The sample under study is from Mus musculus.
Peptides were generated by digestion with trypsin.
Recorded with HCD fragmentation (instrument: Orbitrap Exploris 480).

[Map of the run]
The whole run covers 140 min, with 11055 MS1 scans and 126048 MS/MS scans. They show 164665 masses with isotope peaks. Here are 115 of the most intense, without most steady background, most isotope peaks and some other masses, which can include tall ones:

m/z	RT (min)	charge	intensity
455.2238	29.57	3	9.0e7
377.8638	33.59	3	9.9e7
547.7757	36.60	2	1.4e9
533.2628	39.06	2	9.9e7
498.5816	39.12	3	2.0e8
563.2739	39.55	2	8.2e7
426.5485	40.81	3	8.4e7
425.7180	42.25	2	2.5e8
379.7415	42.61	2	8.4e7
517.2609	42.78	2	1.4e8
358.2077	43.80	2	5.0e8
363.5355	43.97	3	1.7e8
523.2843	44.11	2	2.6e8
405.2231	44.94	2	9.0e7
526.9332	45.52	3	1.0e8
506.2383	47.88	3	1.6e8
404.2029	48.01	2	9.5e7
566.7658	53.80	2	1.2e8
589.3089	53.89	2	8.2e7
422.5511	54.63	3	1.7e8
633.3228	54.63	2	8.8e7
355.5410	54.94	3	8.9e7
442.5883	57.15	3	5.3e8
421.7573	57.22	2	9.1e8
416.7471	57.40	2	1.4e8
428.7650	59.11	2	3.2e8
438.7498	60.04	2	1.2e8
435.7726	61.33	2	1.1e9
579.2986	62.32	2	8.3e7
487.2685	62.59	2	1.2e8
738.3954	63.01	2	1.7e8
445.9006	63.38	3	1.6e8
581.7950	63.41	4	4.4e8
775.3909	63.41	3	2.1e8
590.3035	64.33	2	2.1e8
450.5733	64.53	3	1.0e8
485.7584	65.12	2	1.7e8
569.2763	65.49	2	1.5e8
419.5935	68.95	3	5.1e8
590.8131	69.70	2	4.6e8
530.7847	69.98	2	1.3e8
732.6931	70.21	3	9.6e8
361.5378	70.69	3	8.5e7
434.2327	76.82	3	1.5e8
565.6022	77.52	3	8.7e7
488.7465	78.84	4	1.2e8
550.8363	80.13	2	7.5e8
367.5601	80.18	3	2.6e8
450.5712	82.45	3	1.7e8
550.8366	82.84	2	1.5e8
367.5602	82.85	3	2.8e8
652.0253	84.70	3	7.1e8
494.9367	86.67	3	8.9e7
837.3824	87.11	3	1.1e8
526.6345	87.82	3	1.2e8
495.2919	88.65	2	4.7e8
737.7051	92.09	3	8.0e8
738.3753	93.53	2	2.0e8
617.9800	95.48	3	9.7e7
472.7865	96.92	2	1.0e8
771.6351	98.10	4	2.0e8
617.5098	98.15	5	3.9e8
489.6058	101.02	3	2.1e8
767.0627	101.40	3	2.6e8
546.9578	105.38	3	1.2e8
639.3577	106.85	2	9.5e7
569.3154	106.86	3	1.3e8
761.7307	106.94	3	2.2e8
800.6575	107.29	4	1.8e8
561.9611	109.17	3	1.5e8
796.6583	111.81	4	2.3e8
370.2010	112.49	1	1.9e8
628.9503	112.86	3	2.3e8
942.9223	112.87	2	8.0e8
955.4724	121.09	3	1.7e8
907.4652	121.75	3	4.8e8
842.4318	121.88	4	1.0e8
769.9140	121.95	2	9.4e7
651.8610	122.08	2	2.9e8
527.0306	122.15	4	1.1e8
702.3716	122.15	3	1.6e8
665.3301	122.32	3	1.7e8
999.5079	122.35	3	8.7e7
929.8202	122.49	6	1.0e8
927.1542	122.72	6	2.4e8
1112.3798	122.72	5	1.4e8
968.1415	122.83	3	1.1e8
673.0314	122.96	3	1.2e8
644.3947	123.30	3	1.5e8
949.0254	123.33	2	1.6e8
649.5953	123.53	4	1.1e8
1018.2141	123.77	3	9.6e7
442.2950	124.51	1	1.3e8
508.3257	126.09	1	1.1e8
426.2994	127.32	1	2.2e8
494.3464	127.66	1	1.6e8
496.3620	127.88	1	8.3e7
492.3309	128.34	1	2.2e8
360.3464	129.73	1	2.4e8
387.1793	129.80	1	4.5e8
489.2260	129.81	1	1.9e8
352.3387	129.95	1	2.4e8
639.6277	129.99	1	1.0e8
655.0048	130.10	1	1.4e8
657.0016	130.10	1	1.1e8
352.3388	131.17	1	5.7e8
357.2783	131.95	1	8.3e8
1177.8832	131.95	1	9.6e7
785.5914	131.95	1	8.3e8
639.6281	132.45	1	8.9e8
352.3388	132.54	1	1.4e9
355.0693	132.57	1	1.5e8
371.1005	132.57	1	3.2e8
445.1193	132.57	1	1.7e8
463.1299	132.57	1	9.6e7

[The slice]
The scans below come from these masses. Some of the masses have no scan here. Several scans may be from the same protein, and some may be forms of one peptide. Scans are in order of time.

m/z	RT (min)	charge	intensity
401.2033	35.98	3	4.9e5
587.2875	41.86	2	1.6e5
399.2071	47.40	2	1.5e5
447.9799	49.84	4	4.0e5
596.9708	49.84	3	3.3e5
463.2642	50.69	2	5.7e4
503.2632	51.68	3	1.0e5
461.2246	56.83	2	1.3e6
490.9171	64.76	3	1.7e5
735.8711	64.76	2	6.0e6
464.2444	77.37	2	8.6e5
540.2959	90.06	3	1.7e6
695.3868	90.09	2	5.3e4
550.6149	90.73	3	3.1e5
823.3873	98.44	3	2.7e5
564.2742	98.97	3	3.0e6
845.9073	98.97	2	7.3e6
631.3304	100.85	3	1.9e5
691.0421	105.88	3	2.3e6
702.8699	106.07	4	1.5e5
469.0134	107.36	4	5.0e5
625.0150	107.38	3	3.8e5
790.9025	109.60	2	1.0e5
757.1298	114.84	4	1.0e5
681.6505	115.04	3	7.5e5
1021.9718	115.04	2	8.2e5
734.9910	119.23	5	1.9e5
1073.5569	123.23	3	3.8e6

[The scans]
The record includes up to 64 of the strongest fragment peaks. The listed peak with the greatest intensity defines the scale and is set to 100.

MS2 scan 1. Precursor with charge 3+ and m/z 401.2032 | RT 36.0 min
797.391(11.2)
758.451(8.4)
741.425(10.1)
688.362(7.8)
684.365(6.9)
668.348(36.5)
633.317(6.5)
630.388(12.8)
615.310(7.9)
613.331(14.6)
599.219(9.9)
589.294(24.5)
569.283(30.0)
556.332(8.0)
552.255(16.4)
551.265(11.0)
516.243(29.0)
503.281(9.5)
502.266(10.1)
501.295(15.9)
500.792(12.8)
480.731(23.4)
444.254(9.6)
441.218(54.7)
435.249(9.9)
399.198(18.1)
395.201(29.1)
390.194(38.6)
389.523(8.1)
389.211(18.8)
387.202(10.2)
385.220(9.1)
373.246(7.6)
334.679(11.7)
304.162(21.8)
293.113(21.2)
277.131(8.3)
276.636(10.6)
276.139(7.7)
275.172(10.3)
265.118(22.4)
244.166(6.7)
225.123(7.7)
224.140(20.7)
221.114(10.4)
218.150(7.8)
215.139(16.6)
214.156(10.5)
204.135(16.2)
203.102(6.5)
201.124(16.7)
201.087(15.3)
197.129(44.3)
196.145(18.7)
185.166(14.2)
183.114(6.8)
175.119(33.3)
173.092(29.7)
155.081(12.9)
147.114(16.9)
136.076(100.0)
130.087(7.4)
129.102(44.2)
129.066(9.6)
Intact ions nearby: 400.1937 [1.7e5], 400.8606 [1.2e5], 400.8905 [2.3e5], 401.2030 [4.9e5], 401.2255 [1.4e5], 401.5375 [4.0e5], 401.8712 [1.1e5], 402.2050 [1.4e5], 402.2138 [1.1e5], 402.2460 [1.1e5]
Putative peptide: QLYEVQHER - confident
Source protein: 2'-5'-oligoadenylate synthase 1A (Oas1a, P11928)
Assignments:
136.076 → Y immonium
175.119 → y1
214.156 → a2
221.114 → y3++
224.140 → b2-H2O
225.123 → b2-NH3
265.118 → internal YE-CO
276.139 → y4-H2O++
293.113 → internal YE
304.162 → y2
334.679 → y5++
387.202 → b3-H2O
390.194 → y6-H2O++
395.201 → parent-H2O+++
399.198 → y6++
441.218 → y3
480.731 → y7++
516.243 → b4-H2O
551.265 → y4-H2O
552.255 → y4-NH3
569.283 → y4
615.310 → b5-H2O
633.317 → b5
668.348 → y5
797.391 → y6

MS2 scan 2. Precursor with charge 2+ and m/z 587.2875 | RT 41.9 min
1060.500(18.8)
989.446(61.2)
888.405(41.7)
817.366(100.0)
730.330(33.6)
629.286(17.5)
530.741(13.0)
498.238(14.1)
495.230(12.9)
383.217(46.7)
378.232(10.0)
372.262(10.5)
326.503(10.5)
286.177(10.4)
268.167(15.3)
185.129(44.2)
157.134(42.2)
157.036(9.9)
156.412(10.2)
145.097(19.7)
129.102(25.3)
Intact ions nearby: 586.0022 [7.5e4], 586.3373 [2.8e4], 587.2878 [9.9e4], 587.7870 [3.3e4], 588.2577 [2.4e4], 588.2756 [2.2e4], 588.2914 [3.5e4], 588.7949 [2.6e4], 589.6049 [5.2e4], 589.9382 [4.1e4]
Putative peptide: LATASTMDHAR - confident
Source protein: Myelin basic protein (Mbp, P04370)
Assignments:
157.134 → a2
185.129 → b2
268.167 → b3-H2O
286.177 → b3
383.217 → y3
495.230 → y9++
498.238 → y4
530.741 → y10++
629.286 → y5
730.330 → y6
817.366 → y7
888.405 → y8
989.446 → y9
1060.500 → y10

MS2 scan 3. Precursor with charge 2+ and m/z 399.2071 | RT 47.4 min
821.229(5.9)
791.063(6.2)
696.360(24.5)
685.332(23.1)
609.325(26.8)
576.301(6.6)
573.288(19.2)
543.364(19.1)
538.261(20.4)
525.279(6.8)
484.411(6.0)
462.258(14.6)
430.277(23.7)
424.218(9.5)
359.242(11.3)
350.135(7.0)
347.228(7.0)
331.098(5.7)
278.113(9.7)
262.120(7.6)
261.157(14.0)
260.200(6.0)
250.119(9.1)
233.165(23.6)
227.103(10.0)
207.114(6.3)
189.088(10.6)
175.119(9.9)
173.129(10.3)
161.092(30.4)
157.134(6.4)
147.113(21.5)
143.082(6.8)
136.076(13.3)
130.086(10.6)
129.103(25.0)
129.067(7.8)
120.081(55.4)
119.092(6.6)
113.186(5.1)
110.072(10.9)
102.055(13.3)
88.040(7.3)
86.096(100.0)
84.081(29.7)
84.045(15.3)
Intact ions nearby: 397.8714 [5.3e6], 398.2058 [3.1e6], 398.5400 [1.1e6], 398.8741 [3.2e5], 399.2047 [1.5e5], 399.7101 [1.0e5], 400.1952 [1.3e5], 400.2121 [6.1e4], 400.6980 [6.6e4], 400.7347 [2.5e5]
Putative peptide: TSFDSLK - confident
Source protein: Proline-serine-threonine phosphatase-interacting protein 1 (Pstpip1, P97814)
Assignments:
84.081 → K-NH3 immonium
86.096 → L/I immonium
88.040 → D immonium
120.081 → F immonium
129.103 → y1-H2O
130.086 → y1-NH3
147.113 → y1
161.092 → a2
189.088 → b2
260.200 → y2
347.228 → y3
350.135 → internal SFD
462.258 → y4
609.325 → y5
696.360 → y6

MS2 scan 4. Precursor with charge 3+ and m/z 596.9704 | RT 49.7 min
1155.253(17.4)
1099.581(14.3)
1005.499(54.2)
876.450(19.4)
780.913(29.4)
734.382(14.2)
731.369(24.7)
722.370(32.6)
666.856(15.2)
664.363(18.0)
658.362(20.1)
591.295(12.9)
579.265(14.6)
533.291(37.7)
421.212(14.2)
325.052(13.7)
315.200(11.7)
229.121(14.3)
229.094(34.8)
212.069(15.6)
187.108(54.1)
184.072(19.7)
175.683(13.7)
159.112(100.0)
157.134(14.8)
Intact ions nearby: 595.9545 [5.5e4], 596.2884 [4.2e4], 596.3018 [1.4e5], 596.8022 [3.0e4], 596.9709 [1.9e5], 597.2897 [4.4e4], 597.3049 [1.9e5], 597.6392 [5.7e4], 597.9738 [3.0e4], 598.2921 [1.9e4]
Putative peptide: NNVEQDLKEKEDTVK - fairly confident
Source protein: Epidermal growth factor receptor substrate 15 (Eps15, P42567)
Assignments:
212.069 → b2-NH3
229.094 → b2
591.295 → y5
666.856 → y11++
722.370 → y12-H2O++
780.913 → y13++

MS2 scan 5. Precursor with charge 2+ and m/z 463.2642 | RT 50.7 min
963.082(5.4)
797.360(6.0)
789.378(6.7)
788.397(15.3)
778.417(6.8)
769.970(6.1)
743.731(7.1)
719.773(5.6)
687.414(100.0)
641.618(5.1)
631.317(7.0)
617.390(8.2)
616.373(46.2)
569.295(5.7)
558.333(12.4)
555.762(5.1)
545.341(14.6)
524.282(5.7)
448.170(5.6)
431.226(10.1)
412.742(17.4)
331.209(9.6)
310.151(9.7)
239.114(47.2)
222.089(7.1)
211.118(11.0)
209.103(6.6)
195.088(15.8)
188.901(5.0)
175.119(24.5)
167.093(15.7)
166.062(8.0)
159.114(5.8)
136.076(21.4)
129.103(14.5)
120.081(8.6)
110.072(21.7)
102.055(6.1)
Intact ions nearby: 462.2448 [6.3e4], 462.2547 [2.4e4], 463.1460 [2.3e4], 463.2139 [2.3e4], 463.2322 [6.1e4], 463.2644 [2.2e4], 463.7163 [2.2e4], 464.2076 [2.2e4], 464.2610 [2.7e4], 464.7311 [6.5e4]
Putative peptide: THAAALSVR - confident
Source protein: Splicing factor, proline- and glutamine-rich (Sfpq, Q8VIJ6)
Assignments:
110.072 → H immonium
175.119 → y1
209.103 → internal HA
211.118 → a2
239.114 → b2
310.151 → b3
412.742 → y8++
545.341 → y5
616.373 → y6
687.414 → y7

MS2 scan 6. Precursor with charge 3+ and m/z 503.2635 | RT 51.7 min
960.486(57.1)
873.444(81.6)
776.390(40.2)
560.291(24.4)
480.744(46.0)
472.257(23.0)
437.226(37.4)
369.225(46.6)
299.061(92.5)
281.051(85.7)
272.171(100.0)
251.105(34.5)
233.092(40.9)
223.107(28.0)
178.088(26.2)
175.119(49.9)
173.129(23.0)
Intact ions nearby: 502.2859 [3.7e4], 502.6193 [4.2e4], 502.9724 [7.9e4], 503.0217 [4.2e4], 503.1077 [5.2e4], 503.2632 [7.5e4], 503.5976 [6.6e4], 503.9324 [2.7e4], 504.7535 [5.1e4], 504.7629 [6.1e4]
Putative peptide: YSALLSPSEQEKR - fairly confident
Source protein: Arf-GAP with coiled-coil, ANK repeat and PH domain-containing protein 2 (Acap2, Q6ZQK5)
Assignments:
175.119 → y1
223.107 → a2
233.092 → b2-H2O
251.105 → b2
437.226 → y7++
480.744 → y8++
776.390 → y6
873.444 → y7
960.486 → y8

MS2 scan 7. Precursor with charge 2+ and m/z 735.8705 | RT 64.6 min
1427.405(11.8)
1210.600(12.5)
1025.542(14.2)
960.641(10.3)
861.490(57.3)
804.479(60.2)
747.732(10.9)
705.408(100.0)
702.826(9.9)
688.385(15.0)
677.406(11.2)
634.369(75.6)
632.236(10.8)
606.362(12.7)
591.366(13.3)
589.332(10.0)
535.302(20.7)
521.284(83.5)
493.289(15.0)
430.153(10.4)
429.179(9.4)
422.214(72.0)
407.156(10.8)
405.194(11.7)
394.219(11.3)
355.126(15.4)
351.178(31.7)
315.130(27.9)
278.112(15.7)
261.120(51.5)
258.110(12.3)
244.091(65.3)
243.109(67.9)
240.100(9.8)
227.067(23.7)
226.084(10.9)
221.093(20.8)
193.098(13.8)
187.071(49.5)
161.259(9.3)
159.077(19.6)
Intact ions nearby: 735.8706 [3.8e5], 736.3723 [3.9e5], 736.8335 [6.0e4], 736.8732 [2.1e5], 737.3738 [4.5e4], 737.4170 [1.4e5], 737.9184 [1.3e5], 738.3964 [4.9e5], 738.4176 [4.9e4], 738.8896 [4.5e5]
Putative peptide: VNHAVLAVGYGEQN - confident
Source protein: Pro-cathepsin H (Ctsh, P49935)
Assignments:
159.077 → internal GE-CO
187.071 → internal GE
193.098 → internal GY-CO
221.093 → internal GY
240.100 → internal EQ-H2O
243.109 → y2-H2O
244.091 → y2-NH3
258.110 → internal EQ
261.120 → y2
278.112 → internal GYG
315.130 → internal GEQ
351.178 → b3
394.219 → a4
405.194 → b4-NH3
407.156 → internal GYGE
422.214 → b4
429.179 → y4-H2O
430.153 → y4-NH3
493.289 → a5
521.284 → b5
634.369 → b6
677.406 → a7
688.385 → b7-NH3
705.408 → b7
804.479 → b8
861.490 → b9

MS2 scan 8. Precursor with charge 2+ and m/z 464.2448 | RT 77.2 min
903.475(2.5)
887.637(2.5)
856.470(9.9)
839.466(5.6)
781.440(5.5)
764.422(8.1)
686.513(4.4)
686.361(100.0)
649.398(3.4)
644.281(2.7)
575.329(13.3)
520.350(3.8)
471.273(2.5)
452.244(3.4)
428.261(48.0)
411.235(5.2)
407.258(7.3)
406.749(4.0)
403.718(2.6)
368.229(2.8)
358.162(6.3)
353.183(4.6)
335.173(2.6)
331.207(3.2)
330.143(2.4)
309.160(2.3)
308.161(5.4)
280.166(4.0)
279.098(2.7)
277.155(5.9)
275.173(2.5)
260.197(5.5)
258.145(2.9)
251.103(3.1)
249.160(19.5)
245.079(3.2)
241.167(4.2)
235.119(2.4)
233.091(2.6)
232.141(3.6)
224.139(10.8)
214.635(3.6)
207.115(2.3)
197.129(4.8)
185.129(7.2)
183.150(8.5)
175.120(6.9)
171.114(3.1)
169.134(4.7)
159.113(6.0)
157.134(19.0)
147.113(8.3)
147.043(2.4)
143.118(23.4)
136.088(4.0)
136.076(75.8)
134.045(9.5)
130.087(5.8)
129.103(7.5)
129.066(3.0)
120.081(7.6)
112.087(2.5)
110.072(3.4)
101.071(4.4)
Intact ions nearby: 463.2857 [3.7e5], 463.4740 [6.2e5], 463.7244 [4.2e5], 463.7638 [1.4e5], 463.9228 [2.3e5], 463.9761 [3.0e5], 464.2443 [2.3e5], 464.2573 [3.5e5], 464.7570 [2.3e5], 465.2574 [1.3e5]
Putative peptide: YDEIFLK - confident
Source protein: Epidermal growth factor receptor substrate 15 (Eps15, P42567)
Assignments:
120.081 → F immonium
129.103 → y1-H2O
130.087 → y1-NH3
136.076 → Y immonium
147.113 → y1
251.103 → a2
260.197 → y2
279.098 → b2
358.162 → internal DEI
520.350 → y4
649.398 → y5
764.422 → y6

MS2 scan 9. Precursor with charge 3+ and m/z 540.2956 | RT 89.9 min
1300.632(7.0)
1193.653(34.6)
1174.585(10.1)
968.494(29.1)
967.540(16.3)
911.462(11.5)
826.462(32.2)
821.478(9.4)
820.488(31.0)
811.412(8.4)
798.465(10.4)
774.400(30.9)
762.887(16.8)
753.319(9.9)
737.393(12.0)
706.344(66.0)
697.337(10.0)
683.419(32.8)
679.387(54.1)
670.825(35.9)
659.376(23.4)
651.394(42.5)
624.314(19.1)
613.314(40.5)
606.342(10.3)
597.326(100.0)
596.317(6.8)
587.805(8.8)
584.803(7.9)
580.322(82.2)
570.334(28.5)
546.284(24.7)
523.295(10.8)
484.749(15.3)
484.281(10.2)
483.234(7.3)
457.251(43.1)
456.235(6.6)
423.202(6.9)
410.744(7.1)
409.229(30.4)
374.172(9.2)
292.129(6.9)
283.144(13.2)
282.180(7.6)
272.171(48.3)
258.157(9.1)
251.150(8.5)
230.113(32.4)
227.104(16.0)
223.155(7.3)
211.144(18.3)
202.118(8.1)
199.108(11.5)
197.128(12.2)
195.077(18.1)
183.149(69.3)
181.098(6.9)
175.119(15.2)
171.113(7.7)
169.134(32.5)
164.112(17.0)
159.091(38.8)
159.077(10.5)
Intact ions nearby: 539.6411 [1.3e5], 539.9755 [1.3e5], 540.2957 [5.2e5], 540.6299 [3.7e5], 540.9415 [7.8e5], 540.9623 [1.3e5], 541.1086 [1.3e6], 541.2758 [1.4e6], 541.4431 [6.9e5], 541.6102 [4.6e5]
Putative peptide: TQPVPEFHLLPGQR - confident
Source protein: a variant or close relative of Tyrosine-protein kinase Lyn (Lyn, P25911)
Assignments:
175.119 → y1
202.118 → a2
230.113 → b2
374.172 → internal PEF
410.744 → y7++
457.251 → y4
484.281 → y8++
523.295 → b5
570.334 → y5
597.326 → y10++
624.314 → internal PEFHL
683.419 → y6
820.488 → y7
967.540 → y8
1193.653 → y10

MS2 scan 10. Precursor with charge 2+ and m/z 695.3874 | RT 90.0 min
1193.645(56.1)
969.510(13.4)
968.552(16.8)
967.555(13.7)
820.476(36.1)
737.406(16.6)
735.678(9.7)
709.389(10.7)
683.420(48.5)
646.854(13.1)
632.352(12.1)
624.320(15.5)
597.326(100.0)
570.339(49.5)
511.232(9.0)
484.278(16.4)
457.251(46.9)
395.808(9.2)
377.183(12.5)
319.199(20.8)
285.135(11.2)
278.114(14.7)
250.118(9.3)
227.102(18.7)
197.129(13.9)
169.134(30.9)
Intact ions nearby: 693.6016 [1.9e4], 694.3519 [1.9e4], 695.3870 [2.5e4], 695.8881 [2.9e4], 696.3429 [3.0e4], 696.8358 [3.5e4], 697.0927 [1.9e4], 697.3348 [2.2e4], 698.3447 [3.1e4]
Relative to scan 9, this peptide measures about 229.10 Da lighter. The two peak together, so the shorter may have broken off the longer in the ion source. Shared peaks include that scan's y4, y5, y6, y7, y8, y8++, y10 and y10++.
Putative peptide: PVPEFHLLPGQR - confident
Source protein: Tyrosine-protein kinase Lyn (Lyn, P25911)
Assignments:
169.134 → a2
197.129 → b2
227.102 → internal PE
285.135 → internal FH
457.251 → y4
484.278 → y8++
511.232 → internal PEFH
570.339 → y5
597.326 → y10++
646.854 → y11++
683.420 → y6
820.476 → y7
967.555 → y8
1193.645 → y10

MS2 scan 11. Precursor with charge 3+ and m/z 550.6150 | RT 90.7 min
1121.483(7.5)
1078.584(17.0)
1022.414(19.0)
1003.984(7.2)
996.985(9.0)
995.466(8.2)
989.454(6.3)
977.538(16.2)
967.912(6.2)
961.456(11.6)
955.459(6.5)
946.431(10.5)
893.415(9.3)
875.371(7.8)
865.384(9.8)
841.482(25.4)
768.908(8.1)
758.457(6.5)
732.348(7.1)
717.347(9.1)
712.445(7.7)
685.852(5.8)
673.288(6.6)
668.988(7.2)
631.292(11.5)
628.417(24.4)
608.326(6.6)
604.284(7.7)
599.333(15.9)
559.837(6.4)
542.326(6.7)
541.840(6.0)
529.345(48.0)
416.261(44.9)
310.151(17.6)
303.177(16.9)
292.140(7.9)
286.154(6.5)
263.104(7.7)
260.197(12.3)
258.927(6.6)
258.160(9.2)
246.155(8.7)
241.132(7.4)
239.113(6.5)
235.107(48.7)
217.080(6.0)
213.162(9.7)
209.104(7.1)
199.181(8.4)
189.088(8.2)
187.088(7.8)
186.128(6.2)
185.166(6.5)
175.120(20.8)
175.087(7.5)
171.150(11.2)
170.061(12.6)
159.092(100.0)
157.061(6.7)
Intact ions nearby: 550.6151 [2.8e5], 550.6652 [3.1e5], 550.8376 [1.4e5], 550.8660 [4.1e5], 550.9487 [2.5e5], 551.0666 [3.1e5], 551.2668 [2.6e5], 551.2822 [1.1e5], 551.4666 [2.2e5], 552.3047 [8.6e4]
Putative peptide: DFTAHTGYEVLLQR - confident
Source protein: Proline-serine-threonine phosphatase-interacting protein 1 (Pstpip1, P97814)
Assignments:
175.120 → y1
209.104 → internal AH
235.107 → a2
239.113 → internal HT
263.104 → b2
286.154 → y2-NH3
292.140 → internal TAH-H2O
303.177 → y2
310.151 → internal TAH
416.261 → y3
529.345 → y4
608.326 → y10++
628.417 → y5
673.288 → b6
685.852 → y12-NH3++
875.371 → b8-H2O
977.538 → y8
1022.414 → b9
1078.584 → y9
1121.483 → b10

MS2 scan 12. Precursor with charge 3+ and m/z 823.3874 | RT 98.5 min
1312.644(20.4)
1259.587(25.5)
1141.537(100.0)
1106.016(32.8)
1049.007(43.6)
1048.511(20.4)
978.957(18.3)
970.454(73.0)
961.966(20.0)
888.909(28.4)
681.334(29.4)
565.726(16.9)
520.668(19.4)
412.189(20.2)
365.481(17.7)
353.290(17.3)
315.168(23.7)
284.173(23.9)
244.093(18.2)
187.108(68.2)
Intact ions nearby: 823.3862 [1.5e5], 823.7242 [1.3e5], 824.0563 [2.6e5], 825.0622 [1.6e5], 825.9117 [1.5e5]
Putative peptide: SVADGVYETSFFVNRDYSFHK - fairly confident
Source protein: H-2 class II histocompatibility antigen, A-B alpha chain (H2-Aa, P14434)
Assignments:
187.108 → b2
244.093 → internal ADG
284.173 → y2
412.189 → b5-H2O
681.334 → y5
888.909 → y14++
970.454 → y15++
1048.511 → y17++
1049.007 → y17++ 13C
1106.016 → y18++
1141.537 → y19++
1312.644 → y10

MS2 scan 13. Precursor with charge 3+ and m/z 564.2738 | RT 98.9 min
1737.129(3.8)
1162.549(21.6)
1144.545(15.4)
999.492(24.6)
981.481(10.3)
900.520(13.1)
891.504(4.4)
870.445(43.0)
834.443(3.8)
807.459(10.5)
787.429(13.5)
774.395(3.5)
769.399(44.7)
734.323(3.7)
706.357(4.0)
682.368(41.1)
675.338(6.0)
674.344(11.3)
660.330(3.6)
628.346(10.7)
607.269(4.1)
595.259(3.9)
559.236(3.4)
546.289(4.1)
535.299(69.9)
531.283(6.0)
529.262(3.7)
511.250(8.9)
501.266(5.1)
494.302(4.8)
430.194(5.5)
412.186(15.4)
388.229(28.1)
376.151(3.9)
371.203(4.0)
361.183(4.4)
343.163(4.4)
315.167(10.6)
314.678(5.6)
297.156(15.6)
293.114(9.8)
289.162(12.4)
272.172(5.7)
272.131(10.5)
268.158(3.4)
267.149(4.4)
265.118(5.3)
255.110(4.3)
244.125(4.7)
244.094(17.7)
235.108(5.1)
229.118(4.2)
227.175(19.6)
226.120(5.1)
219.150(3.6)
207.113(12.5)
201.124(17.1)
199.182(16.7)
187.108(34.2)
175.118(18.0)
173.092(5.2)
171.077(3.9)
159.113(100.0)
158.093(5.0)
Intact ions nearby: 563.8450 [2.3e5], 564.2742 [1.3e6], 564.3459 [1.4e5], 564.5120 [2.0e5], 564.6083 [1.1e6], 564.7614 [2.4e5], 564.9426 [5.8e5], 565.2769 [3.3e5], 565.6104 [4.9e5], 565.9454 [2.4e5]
Putative peptide: SVADGVYETSFFVNR - confident
Source protein: H-2 class II histocompatibility antigen, A-B alpha chain (H2-Aa, P14434)
Assignments:
158.093 → y1-NH3
159.113 → a2
175.118 → y1
187.108 → b2
207.113 → internal SF-CO
235.108 → internal SF
244.094 → internal ADG
265.118 → internal YE-CO
289.162 → y2
293.114 → internal YE
343.163 → internal VADG
371.203 → y3-NH3
388.229 → y3
412.186 → b5-H2O
430.194 → b5
501.266 → a6
511.250 → b6-H2O
529.262 → b6
535.299 → y4
682.368 → y5
769.399 → y6
870.445 → y7
981.481 → y8-H2O
999.492 → y8
1144.545 → y9-H2O
1162.549 → y9

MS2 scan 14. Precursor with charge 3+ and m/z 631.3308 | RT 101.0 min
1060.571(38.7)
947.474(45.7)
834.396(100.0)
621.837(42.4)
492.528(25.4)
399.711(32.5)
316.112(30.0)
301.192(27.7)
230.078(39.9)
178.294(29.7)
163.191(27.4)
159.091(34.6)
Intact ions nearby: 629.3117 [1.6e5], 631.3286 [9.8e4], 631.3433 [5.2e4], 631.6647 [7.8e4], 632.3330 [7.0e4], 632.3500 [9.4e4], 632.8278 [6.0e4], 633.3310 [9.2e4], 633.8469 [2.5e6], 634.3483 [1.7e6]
Putative peptide: NDLGVGYLLLGDNDSAKK - tentative
Source protein: Aspartyl/asparaginyl beta-hydroxylase (Asph, Q8BSY0), if the peptide is right
Assignments:
230.078 → b2
834.396 → y8
947.474 → y9
1060.571 → y10

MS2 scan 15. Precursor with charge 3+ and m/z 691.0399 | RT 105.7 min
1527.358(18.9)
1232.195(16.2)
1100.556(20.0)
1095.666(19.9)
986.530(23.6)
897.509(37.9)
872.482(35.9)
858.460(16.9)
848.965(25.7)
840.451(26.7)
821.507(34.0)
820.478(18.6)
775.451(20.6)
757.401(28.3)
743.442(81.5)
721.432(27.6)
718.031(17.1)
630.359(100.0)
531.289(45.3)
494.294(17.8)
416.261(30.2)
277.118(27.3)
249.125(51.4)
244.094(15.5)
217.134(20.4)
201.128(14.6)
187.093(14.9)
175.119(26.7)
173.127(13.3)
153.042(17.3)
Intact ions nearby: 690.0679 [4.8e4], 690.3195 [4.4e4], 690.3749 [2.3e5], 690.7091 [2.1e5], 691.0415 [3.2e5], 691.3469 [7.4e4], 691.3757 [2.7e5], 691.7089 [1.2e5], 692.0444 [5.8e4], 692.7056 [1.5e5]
Putative peptide: SAIKELDTLNNEIVDLQR - confident
Source protein: Epidermal growth factor receptor substrate 15 (Eps15, P42567)
Assignments:
175.119 → y1
244.094 → internal NE
416.261 → y3
531.289 → y4
630.359 → y5
743.442 → y6
757.401 → b7
840.451 → b8-H2O
858.460 → b8
872.482 → y7
986.530 → y8
1100.556 → y9

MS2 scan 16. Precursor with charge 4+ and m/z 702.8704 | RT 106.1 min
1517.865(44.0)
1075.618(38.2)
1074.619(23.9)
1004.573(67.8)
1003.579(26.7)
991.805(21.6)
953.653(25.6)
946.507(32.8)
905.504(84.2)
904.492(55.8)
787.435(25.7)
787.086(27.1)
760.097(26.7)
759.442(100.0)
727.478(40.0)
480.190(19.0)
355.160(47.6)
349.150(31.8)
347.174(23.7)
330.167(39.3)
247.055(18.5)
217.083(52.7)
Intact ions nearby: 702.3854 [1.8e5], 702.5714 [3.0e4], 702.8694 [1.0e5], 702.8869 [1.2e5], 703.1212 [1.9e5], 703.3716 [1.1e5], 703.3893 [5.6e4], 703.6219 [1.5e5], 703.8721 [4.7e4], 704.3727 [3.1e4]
Putative peptide: NAYTPQEIM[Oxidation]GGIPNSEHLLPELLKK - fairly confident
Source protein: N-acetylgalactosamine-6-sulfatase (Galns, Q571E4)
Assignments:
349.150 → b3
355.160 → internal PQE
727.478 → y6
759.442 → y13++
787.086 → y21+++
946.507 → y17++
953.653 → y8
1517.865 → y13

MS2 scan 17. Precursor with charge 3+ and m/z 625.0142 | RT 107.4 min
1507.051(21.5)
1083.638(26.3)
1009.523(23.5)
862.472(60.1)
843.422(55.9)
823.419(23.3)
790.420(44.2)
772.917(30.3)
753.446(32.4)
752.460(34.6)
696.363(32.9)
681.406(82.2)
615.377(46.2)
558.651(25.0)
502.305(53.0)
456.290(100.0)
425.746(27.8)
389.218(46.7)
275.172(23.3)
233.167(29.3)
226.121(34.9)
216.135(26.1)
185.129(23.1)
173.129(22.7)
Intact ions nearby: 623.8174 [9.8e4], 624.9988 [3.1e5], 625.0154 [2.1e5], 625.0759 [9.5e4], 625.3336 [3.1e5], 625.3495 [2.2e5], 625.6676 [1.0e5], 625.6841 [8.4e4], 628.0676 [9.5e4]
Putative peptide: LSKDQFALAFHLINQK - fairly confident
Source protein: Epidermal growth factor receptor substrate 15 (Eps15, P42567)
Assignments:
173.129 → a2
275.172 → y2
389.218 → y3
502.305 → y4
615.377 → y5
752.460 → y6
772.917 → y13++
790.420 → b7
1083.638 → y9

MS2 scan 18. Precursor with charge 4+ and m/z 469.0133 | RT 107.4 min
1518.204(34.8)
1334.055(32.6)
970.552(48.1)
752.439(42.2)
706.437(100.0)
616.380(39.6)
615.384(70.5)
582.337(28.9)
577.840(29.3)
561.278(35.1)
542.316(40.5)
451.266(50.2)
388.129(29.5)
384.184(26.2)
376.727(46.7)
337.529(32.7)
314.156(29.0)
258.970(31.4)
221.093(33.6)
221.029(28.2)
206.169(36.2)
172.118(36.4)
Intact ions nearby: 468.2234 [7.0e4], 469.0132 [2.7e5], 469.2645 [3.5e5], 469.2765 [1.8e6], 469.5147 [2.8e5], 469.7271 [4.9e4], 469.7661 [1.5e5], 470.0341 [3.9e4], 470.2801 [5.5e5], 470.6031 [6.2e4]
Putative peptide: LSKDQFALAFHLINQK - fairly confident
Source protein: Epidermal growth factor receptor substrate 15 (Eps15, P42567)
Assignments:
376.727 → y6++
542.316 → y9++
577.840 → y10++
615.384 → y5
752.439 → y6
970.552 → y8

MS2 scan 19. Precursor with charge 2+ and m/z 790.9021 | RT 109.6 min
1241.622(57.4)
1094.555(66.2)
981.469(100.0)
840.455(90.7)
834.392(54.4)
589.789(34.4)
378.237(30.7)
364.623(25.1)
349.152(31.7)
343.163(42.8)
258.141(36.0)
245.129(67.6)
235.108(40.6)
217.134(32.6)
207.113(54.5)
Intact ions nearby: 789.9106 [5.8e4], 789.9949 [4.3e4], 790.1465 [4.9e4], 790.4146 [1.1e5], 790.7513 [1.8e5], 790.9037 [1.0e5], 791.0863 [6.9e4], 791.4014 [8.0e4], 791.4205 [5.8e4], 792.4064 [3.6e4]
Putative peptide: LEPFIFDDQTSLR - fairly confident
Source protein: Toll-like receptor 3 (Tlr3, Q99MB1)
Assignments:
834.392 → y7
981.469 → y8
1094.555 → y9
1241.622 → y10

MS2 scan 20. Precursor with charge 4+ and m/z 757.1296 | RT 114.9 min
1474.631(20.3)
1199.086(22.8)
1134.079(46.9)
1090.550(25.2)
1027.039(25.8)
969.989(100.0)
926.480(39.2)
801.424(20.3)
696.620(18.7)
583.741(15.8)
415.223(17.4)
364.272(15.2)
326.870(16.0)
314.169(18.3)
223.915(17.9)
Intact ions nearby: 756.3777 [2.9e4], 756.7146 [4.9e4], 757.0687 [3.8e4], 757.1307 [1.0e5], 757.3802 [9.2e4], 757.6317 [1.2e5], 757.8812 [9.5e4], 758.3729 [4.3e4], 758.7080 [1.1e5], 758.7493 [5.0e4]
Putative peptide: AEITSQESQISSYEEELLKAREELSR - fairly confident
Source protein: Epidermal growth factor receptor substrate 15 (Eps15, P42567)
Assignments:
314.169 → b3
415.223 → b4
801.424 → y13++
926.480 → y15++
969.989 → y16++
1090.550 → y18++
1134.079 → y19++

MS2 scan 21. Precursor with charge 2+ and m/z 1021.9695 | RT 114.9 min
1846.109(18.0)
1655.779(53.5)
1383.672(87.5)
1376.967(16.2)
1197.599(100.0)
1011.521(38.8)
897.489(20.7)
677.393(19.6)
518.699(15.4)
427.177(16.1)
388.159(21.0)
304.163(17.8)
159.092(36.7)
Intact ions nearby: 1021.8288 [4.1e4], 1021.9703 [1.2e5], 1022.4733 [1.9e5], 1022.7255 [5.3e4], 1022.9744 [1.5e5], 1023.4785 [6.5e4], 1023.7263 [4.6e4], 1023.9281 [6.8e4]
Putative peptide: NSWGSQWGENGYFLIER - fairly confident
Source protein: Pro-cathepsin H (Ctsh, P49935)
Assignments:
159.092 → W immonium
304.163 → y2
388.159 → b3
427.177 → b4-H2O
677.393 → y5
897.489 → y7
1011.521 → y8
1197.599 → y10
1383.672 → y11
1655.779 → y14

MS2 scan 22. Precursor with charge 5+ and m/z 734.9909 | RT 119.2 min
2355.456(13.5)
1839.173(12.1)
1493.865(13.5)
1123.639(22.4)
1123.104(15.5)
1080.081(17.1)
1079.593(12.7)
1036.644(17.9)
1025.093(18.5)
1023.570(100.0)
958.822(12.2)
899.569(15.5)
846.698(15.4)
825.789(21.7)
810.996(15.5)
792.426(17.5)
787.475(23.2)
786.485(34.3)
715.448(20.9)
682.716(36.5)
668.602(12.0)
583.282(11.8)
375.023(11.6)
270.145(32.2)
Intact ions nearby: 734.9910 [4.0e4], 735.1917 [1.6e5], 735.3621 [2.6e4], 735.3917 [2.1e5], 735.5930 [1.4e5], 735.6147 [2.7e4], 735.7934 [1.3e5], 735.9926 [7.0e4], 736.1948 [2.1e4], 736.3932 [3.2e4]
Putative peptide: SSLATMAHAQSLVEAQPNVDKLVEDHLAVQSLIR - tentative
Source protein: 2-oxoglutarate dehydrogenase complex component E1 (Ogdh, Q60597), if the peptide is right
Assignments:
270.145 → b3-H2O
682.716 → y18+++
715.448 → y6
786.485 → y7
899.569 → y8
1023.570 → y18++
1036.644 → y9
1123.104 → y20++

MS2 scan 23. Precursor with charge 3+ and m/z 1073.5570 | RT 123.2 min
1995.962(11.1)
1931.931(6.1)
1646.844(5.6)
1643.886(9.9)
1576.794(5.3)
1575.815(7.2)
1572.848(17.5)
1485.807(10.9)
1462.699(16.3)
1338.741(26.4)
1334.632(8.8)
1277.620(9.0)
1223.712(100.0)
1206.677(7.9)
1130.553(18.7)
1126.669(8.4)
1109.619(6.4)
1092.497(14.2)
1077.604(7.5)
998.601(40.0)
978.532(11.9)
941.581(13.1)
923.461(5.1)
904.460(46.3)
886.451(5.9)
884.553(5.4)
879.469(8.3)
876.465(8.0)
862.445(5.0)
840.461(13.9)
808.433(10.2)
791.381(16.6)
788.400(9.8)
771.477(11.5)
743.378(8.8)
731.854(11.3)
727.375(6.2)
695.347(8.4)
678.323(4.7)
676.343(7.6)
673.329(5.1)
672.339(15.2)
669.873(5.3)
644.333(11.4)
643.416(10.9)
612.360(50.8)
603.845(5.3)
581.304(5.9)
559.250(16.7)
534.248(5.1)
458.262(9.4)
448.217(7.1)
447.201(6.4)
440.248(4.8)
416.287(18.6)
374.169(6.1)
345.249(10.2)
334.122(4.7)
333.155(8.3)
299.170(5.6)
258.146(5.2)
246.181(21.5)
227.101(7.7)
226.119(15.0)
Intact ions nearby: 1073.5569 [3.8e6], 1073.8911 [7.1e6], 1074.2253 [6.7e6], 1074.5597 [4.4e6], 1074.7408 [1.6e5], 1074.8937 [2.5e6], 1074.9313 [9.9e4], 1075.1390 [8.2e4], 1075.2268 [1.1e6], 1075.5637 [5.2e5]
Putative peptide: KETVWM[Oxidation]LPEFGQLASFDPQGGLQNIAVVK - confident
Source protein: H-2 class II histocompatibility antigen, A-B alpha chain (H2-Aa, P14434)
Assignments:
226.119 → internal PQ
227.101 → internal PE
246.181 → y2
258.146 → b2
299.170 → internal GQL
333.155 → internal FGQ
334.122 → internal WM[Oxidation]
345.249 → y3
374.169 → internal PEF
416.287 → y4
440.248 → b4-H2O
458.262 → b4
559.250 → internal PEFGQ
581.304 → internal PQGGLQ
603.845 → y12-NH3++
612.360 → y12++
643.416 → y6
644.333 → b5
669.873 → y13++
672.339 → internal PEFGQL
727.375 → b6-CH4SO
731.854 → b12++
771.477 → y7
788.400 → b13++
791.381 → b6
840.461 → b7-CH4SO
876.465 → a7
884.553 → y8
886.451 → b7-H2O
904.460 → b7
941.581 → y9
998.601 → y10
1109.619 → y11-NH3
1126.669 → y11
1130.553 → b9
1206.677 → y12-NH3
1223.712 → y12
1277.620 → b10
1334.632 → b11
1338.741 → y13
1462.699 → b12
1485.807 → y14
1572.848 → y15
1575.815 → b13
1643.886 → y16
1646.844 → b14
1995.962 → b17

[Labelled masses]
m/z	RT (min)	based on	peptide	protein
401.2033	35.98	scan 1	QLYEVQHER	Oas1a
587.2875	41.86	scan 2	LATASTMDHAR	Mbp
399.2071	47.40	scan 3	TSFDSLK	Pstpip1
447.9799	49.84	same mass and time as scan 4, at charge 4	NNVEQDLKEKEDTVK	Eps15
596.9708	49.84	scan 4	NNVEQDLKEKEDTVK	Eps15
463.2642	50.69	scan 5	THAAALSVR	Sfpq
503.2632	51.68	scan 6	YSALLSPSEQEKR	Acap2
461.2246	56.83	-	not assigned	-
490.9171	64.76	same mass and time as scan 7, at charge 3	VNHAVLAVGYGEQN	Ctsh
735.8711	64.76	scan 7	VNHAVLAVGYGEQN	Ctsh
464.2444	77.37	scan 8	YDEIFLK	Eps15
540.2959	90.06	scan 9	TQPVPEFHLLPGQR	a variant or close relative of Lyn
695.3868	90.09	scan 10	PVPEFHLLPGQR	Lyn
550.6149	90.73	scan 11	DFTAHTGYEVLLQR	Pstpip1
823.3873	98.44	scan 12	SVADGVYETSFFVNRDYSFHK	H2-Aa
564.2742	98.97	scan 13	SVADGVYETSFFVNR	H2-Aa
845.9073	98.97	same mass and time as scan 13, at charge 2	SVADGVYETSFFVNR	H2-Aa
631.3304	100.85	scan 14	NDLGVGYLLLGDNDSAKK (uncertain)	Asph, if the peptide is right
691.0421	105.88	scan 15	SAIKELDTLNNEIVDLQR	Eps15
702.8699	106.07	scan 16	NAYTPQEIM[Oxidation]GGIPNSEHLLPELLKK	Galns
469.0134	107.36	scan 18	LSKDQFALAFHLINQK	Eps15
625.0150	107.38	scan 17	LSKDQFALAFHLINQK	Eps15
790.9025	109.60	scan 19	LEPFIFDDQTSLR	Tlr3
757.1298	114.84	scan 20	AEITSQESQISSYEEELLKAREELSR	Eps15
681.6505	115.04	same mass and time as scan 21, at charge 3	NSWGSQWGENGYFLIER	Ctsh
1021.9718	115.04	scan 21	NSWGSQWGENGYFLIER	Ctsh
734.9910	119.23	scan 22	SSLATMAHAQSLVEAQPNVDKLVEDHLAVQSLIR (uncertain)	Ogdh, if the peptide is right
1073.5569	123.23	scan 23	KETVWM[Oxidation]LPEFGQLASFDPQGGLQNIAVVK	H2-Aa

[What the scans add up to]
- Scans 3 and 11: 2 peptides of Proline-serine-threonine phosphatase-interacting protein 1 (Pstpip1, P97814). These scans cover residues 15-28 and 75-81 of its 415 residues.
- Scans 4, 8, 15, 17, 18 and 20: 5 peptides of Epidermal growth factor receptor substrate 15 (Eps15, P42567). These scans cover residues 228-234, 277-292, 330-347, 350-364 and 431-456 of its 897 residues.
- Scans 7 and 21: 2 peptides of Pro-cathepsin H (Ctsh, P49935). These scans cover residues 277-290 and 299-315 of its 333 residues.
- Scans 9 and 10: 2 peptides of Tyrosine-protein kinase Lyn (Lyn, P25911) or of its close relatives.
- Scans 12, 13 and 23: 3 peptides of H-2 class II histocompatibility antigen, A-B alpha chain (H2-Aa, P14434). These scans cover residues 66-94 and 154-174 of its 256 residues.